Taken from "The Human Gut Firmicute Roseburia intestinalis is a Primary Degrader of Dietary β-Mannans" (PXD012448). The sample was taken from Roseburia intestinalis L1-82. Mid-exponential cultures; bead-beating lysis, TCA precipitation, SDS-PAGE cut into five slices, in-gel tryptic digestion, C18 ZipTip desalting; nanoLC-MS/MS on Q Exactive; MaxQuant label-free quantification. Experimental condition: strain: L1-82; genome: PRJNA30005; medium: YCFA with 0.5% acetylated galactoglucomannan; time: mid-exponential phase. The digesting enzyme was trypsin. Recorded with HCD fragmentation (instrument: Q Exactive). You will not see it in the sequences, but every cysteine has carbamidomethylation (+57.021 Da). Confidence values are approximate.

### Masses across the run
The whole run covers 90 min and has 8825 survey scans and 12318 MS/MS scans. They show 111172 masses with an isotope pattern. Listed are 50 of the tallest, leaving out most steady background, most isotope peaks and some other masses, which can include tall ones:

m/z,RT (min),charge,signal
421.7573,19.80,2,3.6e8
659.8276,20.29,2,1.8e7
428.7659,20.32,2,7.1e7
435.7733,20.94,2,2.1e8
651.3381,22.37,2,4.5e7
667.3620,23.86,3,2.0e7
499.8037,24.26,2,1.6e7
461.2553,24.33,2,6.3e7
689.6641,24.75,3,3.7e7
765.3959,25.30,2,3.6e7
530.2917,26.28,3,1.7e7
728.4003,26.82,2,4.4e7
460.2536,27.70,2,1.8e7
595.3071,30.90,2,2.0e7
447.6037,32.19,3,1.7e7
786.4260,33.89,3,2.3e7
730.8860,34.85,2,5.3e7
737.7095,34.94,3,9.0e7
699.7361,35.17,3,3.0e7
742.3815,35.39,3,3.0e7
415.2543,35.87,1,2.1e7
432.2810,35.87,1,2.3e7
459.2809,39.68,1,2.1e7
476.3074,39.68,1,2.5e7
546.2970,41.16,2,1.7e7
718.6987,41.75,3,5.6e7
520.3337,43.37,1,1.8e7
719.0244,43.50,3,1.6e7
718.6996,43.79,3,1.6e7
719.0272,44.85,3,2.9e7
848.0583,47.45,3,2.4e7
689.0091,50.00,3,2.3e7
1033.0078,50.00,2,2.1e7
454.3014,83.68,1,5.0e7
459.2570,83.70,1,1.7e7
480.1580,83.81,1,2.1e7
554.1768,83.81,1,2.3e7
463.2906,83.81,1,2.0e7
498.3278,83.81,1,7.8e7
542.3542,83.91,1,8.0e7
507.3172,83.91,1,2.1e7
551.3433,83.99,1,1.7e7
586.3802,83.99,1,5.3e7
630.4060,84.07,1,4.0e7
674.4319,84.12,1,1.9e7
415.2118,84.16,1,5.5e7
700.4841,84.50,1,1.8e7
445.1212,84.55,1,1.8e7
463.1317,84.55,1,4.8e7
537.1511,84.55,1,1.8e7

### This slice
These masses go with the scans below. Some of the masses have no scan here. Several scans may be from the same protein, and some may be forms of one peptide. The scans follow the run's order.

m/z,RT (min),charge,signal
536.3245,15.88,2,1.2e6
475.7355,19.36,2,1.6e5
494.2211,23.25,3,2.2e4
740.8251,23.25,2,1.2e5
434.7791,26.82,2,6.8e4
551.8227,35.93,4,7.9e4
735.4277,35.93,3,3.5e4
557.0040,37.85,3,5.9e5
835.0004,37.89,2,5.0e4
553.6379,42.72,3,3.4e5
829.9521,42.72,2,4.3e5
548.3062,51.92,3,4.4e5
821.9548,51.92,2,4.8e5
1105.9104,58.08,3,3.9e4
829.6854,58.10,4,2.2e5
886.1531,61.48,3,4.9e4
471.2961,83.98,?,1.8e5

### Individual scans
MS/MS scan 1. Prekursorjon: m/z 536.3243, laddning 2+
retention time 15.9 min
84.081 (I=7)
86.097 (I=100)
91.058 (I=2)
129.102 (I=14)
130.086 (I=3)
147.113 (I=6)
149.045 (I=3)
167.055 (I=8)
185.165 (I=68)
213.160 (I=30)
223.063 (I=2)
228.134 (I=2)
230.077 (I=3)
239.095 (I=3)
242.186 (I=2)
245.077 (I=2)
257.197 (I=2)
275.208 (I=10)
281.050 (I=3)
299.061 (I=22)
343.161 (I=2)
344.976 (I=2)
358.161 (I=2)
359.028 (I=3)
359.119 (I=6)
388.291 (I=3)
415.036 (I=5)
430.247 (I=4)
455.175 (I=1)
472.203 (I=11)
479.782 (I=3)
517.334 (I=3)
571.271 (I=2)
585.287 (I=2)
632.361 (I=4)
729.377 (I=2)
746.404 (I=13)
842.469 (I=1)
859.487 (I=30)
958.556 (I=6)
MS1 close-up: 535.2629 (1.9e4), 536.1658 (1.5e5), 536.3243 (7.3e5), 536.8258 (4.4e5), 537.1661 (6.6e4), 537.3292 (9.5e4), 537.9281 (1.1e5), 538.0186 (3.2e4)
Proposed sequence: IVINDEIKK [99%]
Ions assigned:
86.097 L/I immonium
185.165 a2
859.487 y7
213.160 b2
129.102 y1-H2O
746.404 y6
472.203 int(INDE)
275.208 y2
84.081 K-NH3 immonium
359.119 int(NDE)
958.556 y8
147.113 y1
430.247 y7 2+
632.361 y5
388.291 y3
130.086 y1-NH3
230.077 int(ND)
479.782 y8 2+
517.334 y4
343.161 int(IND)
242.186 int(IK)
228.134 int(IN)
257.197 y2-H2O
245.077 int(DE)
729.377 y6-NH3
358.161 int(DEI)
842.469 y7-NH3

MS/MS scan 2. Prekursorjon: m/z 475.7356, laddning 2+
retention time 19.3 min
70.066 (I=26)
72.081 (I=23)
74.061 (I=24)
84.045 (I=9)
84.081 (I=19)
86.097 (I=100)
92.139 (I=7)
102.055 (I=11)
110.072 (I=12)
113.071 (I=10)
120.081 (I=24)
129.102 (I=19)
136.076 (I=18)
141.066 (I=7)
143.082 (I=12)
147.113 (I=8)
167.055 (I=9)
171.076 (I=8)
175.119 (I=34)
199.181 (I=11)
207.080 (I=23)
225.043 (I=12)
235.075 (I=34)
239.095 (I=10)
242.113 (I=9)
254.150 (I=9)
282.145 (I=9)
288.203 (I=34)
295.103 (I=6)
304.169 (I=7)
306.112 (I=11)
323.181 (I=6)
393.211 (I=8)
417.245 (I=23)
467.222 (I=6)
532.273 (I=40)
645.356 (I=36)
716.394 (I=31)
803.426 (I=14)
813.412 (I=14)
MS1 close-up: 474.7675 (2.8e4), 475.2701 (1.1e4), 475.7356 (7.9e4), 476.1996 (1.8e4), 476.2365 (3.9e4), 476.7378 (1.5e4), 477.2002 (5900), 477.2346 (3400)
Proposed sequence: M(+15.99)SALDEIR [99%]
Ions assigned:
86.097 L/I immonium
532.273 y4
645.356 y5
288.203 y2
235.075 b2
175.119 y1
716.394 y6
417.245 y3
207.080 a2
803.426 y7
306.112 b3
102.055 E immonium
242.113 b3-CH4SO
84.045 E-H2O immonium
171.076 b2-CH4SO
393.211 y7-H2O 2+
467.222 prec-NH3 2+
323.181 y5 2+

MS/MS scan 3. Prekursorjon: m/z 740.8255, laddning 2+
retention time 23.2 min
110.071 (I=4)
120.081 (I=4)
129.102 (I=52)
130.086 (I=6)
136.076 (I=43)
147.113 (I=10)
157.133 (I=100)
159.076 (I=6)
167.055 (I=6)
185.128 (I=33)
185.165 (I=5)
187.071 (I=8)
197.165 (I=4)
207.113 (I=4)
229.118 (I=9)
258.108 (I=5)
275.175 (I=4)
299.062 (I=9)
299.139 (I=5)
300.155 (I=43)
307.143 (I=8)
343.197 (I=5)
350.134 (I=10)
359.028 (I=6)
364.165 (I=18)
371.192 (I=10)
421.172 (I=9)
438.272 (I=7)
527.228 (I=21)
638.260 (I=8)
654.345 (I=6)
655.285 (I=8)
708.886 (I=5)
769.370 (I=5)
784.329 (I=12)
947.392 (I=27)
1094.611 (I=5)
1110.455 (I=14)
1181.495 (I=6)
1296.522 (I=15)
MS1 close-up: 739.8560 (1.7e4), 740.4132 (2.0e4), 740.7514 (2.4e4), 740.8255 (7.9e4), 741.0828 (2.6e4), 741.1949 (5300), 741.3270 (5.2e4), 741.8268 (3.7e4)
Proposed sequence: AIDAYYEQYGCK [99%]
Ions assigned:
157.133 a2
129.102 y1-H2O
300.155 b3
136.076 Y immonium
185.128 b2
947.392 y7
527.228 y4
364.165 y3
1296.522 y10
1110.455 y8
784.329 y6
350.134 int(DAY)
147.113 y1
371.192 b4
421.172 int(YEQ)
229.118 int(ID)
307.143 y2
655.285 y5
638.260 y5-NH3
187.071 int(DA)
130.086 y1-NH3
1181.495 y9
159.076 int(DA-CO)
343.197 a4
258.108 int(EQ)

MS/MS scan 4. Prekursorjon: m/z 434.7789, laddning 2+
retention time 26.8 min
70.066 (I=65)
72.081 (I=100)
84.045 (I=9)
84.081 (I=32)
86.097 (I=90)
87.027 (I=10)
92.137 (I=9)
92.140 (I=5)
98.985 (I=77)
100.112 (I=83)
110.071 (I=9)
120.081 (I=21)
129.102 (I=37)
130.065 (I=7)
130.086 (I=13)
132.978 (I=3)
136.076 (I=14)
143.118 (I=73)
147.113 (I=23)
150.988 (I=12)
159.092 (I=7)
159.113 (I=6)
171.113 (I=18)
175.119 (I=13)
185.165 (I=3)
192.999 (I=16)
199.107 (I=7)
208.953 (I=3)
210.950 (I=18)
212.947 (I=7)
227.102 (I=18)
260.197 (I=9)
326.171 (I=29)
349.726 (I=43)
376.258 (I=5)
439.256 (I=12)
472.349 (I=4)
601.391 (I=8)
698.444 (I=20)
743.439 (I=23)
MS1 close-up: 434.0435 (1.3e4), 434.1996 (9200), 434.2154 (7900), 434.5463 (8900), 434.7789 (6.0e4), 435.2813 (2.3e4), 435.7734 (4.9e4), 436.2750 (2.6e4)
Proposed sequence: AVPEVLLK [85%]
Ions assigned:
72.081 V immonium
86.097 L/I immonium
143.118 a2
70.066 P immonium
349.726 y6 2+
129.102 y1-H2O
84.081 K-NH3 immonium
326.171 int(VPE)
147.113 y1
698.444 y6
227.102 int(PE)
171.113 b2
130.086 y1-NH3
439.256 int(PEVL)
260.197 y2
84.045 E-H2O immonium
601.391 y5
199.107 int(PE-CO)
472.349 y4

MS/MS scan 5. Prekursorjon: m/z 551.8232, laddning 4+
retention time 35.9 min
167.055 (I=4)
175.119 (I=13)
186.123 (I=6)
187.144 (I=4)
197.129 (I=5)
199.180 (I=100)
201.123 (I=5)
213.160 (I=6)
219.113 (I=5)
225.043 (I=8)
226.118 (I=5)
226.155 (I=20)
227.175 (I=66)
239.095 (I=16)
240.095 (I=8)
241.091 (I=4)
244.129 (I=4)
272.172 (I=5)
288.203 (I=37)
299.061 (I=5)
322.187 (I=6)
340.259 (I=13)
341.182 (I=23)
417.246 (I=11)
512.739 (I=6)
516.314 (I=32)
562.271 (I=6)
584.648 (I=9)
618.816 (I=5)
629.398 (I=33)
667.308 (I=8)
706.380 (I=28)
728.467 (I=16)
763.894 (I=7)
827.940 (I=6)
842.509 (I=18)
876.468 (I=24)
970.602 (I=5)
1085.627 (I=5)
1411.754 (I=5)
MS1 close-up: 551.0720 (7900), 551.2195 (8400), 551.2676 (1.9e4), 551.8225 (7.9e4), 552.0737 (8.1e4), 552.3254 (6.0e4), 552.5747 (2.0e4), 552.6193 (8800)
Proposed sequence: ILLLPKDPNDDKNVIVEIR [99%]
Ions assigned:
199.180 a2
227.175 b2
288.203 y2
629.398 y5
516.314 y4
706.380 y12 2+
876.468 y15 2+
341.182 int(PKD)
226.155 int(PK)
842.509 y7
728.467 y6
340.259 b3
175.119 y1
417.246 y3
584.648 y15 3+
667.308 int(PKDPND)
763.894 y13 2+
213.160 int(VI)
827.940 y14 2+
1411.754 y12
970.602 y8
1085.627 y9
244.129 int(KD)

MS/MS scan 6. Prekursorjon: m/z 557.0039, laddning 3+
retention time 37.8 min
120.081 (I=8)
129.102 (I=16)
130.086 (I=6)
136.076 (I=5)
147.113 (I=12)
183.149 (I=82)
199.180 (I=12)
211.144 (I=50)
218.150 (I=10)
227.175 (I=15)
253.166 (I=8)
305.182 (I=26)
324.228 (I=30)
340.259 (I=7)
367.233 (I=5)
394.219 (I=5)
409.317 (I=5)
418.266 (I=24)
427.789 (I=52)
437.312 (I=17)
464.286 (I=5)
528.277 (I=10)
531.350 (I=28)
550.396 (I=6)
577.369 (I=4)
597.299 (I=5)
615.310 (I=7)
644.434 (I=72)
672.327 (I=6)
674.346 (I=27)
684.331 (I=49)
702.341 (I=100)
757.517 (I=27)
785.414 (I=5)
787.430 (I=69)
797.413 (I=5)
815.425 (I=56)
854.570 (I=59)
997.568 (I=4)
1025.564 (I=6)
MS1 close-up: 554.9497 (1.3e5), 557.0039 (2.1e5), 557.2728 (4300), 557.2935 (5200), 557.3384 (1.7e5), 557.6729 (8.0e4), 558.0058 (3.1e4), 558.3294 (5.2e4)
Proposed sequence: IREESSIPIIILSAK [99%]
Ions assigned:
702.341 b6
183.149 int(IP-CO)
644.434 y6
787.430 a7
854.570 y8
815.425 b7
427.789 y8 2+
211.144 int(IP)
684.331 b6-H2O
324.228 int(IPI)
531.350 y5
757.517 y7
674.346 a6
305.182 y3
418.266 y4
437.312 int(IPII)
129.102 y1-H2O
227.175 int(II)
199.180 int(II-CO)
147.113 y1
528.277 b4
218.150 y2
253.166 b2-NH3
340.259 int(III)
615.310 b5
550.396 int(PIIIL)
130.086 y1-NH3
1025.564 b9
797.413 b7-H2O
597.299 b5-H2O
997.568 a9

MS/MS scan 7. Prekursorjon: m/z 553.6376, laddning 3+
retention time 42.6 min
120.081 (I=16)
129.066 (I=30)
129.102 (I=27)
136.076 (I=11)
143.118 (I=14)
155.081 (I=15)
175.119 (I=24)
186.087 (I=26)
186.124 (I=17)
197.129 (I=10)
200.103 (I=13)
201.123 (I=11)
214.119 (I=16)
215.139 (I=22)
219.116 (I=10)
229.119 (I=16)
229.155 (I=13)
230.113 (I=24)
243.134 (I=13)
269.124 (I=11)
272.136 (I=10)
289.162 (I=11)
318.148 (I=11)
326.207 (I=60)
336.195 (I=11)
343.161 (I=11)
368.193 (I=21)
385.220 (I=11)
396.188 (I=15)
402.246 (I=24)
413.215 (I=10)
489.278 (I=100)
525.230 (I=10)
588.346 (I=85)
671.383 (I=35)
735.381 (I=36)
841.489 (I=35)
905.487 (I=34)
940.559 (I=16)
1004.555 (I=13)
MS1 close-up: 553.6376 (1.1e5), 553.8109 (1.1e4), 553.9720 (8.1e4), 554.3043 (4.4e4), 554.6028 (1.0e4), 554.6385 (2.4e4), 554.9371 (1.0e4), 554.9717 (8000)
Proposed sequence: GAANVEIVGLM(+15.99)VSLNR [99%]
Ions assigned:
489.278 y4
588.346 y5
735.381 y6
671.383 y6-CH4SO
841.489 y8-CH4SO
905.487 y8
129.066 b2
186.087 int(AN)
175.119 y1
402.246 y3
215.139 int(EI-CO)
368.193 y6 2+
186.124 int(NV-CO)
214.119 int(NV)
229.119 int(VE)
940.559 y9-CH4SO
396.188 b5-NH3
243.134 int(EI)
200.103 b3
1004.555 y9
343.161 int(NVE)
201.123 int(SL)
289.162 y2
336.195 y6-CH4SO 2+
385.220 y3-NH3
318.148 int(GLM(+15.99))
272.136 y2-NH3
413.215 b5
525.230 b6-NH3

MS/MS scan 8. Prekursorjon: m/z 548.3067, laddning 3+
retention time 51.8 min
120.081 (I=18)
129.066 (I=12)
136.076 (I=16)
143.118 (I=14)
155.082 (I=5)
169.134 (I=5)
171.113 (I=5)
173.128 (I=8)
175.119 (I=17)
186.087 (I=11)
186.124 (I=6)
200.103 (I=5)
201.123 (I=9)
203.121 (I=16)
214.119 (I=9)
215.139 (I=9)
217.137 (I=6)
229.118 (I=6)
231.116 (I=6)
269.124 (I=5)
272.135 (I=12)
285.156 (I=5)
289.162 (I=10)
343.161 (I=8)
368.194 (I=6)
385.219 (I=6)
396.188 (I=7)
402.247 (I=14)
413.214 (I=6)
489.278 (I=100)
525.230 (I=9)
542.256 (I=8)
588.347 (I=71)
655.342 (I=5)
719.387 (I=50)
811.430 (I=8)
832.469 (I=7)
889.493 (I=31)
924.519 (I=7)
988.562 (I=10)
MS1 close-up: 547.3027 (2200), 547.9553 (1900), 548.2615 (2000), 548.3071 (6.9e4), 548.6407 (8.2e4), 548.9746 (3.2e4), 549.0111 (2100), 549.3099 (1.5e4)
Against scan 7, the neutral mass is about 15.99 Da lighter. Shared peaks include that scan's b2, b3, b5, y1, y2, y3, y4 and y5. Shifted by that mass: that scan's y6 to 719.387, y8 to 889.493, y9 to 988.562.
Proposed sequence: GAANVEIVGLMVSLNR [99%]
Ions assigned:
489.278 y4
588.347 y5
719.387 y6
889.493 y8
175.119 y1
203.121 int(MV-CO)
143.118 int(GL-CO)
402.247 y3
272.135 y2-NH3
129.066 b2
186.087 int(AN)
988.562 y9
289.162 y2
525.230 b6-NH3
201.123 int(SL)
214.119 int(NV)
542.256 b6
173.128 int(SL-CO)
811.430 b9
343.161 int(NVE)
924.519 b10
396.188 b5-NH3
832.469 y7
385.219 y3-NH3
186.124 int(NV-CO)
229.118 int(VE)
231.116 int(MV)
413.214 b5
200.103 b3
285.156 int(ANV)
655.342 b7
171.113 int(GL)

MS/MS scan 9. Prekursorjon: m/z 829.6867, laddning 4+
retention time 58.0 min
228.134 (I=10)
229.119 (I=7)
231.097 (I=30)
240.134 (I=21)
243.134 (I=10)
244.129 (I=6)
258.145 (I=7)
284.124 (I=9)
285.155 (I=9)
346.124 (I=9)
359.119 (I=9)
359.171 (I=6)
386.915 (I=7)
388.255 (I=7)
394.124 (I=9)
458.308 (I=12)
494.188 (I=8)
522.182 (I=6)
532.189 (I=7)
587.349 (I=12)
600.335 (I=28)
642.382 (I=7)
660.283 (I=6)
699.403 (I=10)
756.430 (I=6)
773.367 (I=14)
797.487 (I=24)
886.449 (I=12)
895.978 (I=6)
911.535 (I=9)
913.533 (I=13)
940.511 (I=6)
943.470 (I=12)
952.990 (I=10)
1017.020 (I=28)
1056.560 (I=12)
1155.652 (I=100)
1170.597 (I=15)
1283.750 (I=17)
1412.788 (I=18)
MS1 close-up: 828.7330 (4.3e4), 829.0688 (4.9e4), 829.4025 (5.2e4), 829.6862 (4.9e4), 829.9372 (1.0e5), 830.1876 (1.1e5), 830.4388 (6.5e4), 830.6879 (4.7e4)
Proposed sequence: TEDADKILGLNIGADDYVEKPFNPLELVAR [99%]
Ions assigned:
1155.652 y10
231.097 b2
1017.020 y18 2+
797.487 y7
240.134 int(EK-H2O)
1412.788 y12
1283.750 y11
1170.597 b11
773.367 b7
886.449 b8
458.308 y4
1056.560 b10
943.470 b9
587.349 y5
243.134 int(LE)
228.134 int(LN)
952.990 y16 2+
285.155 int(GLN)
911.535 y8
346.124 b3
394.124 int(DDY)
359.119 int(GADD)
532.189 b5
229.119 int(VE)
258.145 int(EK)
642.382 y11 2+
660.283 b6
359.171 int(PFN)
756.430 y13 2+
244.129 int(DK)

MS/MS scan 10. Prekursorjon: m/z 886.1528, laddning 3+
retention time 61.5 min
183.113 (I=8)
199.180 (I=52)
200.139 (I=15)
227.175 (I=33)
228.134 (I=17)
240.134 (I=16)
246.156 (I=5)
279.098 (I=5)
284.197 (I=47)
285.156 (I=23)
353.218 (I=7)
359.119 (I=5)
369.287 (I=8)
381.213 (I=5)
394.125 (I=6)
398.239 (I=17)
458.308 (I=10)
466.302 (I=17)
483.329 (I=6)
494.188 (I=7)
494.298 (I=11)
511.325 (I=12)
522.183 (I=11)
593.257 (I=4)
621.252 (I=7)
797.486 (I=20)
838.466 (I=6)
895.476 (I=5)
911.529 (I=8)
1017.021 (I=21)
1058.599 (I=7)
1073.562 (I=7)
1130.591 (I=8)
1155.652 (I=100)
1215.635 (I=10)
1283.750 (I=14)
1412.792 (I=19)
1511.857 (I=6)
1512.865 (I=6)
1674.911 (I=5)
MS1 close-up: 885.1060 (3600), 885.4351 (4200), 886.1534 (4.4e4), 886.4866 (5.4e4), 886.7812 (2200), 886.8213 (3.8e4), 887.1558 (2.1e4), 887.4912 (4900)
Against scan 9, this peptide measures about 659.28 Da lighter. Shared peaks include that scan's y4, y7, y8, y10, y11, y12 and y18 2+. Moved by the same mass: that scan's b9 to 284.197 (b3 here), b11 to 511.325 (b5 here).
Proposed sequence: ILGLNIGADDYVEKPFNPLELVAR [99%]
Ions assigned:
1155.652 y10
199.180 a2
284.197 b3
227.175 b2
285.156 int(GLN)
1017.021 y18 2+
797.486 y7
1412.792 y12
398.239 int(LGLN)
228.134 int(LN)
200.139 int(LN-CO)
1283.750 y11
511.325 b5
494.298 b5-NH3
458.308 y4
1215.635 y22 2+
911.529 y8
1130.591 y20 2+
1073.562 y19 2+
1058.599 y9
483.329 a5
1512.865 y13 isotope
394.125 int(DDY)
1511.857 y13
246.156 y2
359.119 int(GADD)
279.098 int(DY)
1674.911 y14
895.476 y15 2+

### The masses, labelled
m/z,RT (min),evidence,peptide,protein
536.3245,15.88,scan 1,IVINDEIKK,pyrE
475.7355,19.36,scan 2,M(+15.99)SALDEIR,pyrE
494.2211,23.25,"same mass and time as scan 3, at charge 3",AIDAYYEQYGCK,pyrE
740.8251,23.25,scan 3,AIDAYYEQYGCK,pyrE
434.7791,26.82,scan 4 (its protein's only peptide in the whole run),AVPEVLLK,UPF0735 ACT domain-containing protein RIL182_00624 (C7G594) (rests on one peptide)
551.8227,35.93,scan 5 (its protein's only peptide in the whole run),ILLLPKDPNDDKNVIVEIR,prfA (rests on one peptide)
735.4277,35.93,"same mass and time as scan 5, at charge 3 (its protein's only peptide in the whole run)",ILLLPKDPNDDKNVIVEIR,prfA (rests on one peptide)
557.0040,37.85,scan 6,IREESSIPIIILSAK,Stage 0 sporulation protein A homolog (C7G5V3)
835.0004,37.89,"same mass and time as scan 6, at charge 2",IREESSIPIIILSAK,Stage 0 sporulation protein A homolog (C7G5V3)
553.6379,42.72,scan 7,GAANVEIVGLM(+15.99)VSLNR,pyrE
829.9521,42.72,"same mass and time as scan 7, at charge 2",GAANVEIVGLM(+15.99)VSLNR,pyrE
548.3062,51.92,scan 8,GAANVEIVGLMVSLNR,pyrE
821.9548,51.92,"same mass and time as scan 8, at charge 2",GAANVEIVGLMVSLNR,pyrE
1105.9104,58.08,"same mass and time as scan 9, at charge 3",TEDADKILGLNIGADDYVEKPFNPLELVAR,Stage 0 sporulation protein A homolog (C7G5V3)
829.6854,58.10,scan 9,TEDADKILGLNIGADDYVEKPFNPLELVAR,Stage 0 sporulation protein A homolog (C7G5V3)
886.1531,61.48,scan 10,ILGLNIGADDYVEKPFNPLELVAR,Stage 0 sporulation protein A homolog (C7G5V3)
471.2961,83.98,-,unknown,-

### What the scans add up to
- Scans 1, 2, 3, 7 and 8: 4 peptides of Orotate phosphoribosyltransferase (pyrE, C7G737). These scans cover residues 182-197, 206-213 and 242-262 of its 262 residues.
- Scans 6, 9 and 10: 3 peptides of Stage 0 sporulation protein A homolog (ROSINTL182_05262, C7G5V3). These scans cover residues 71-115 of its 234 residues.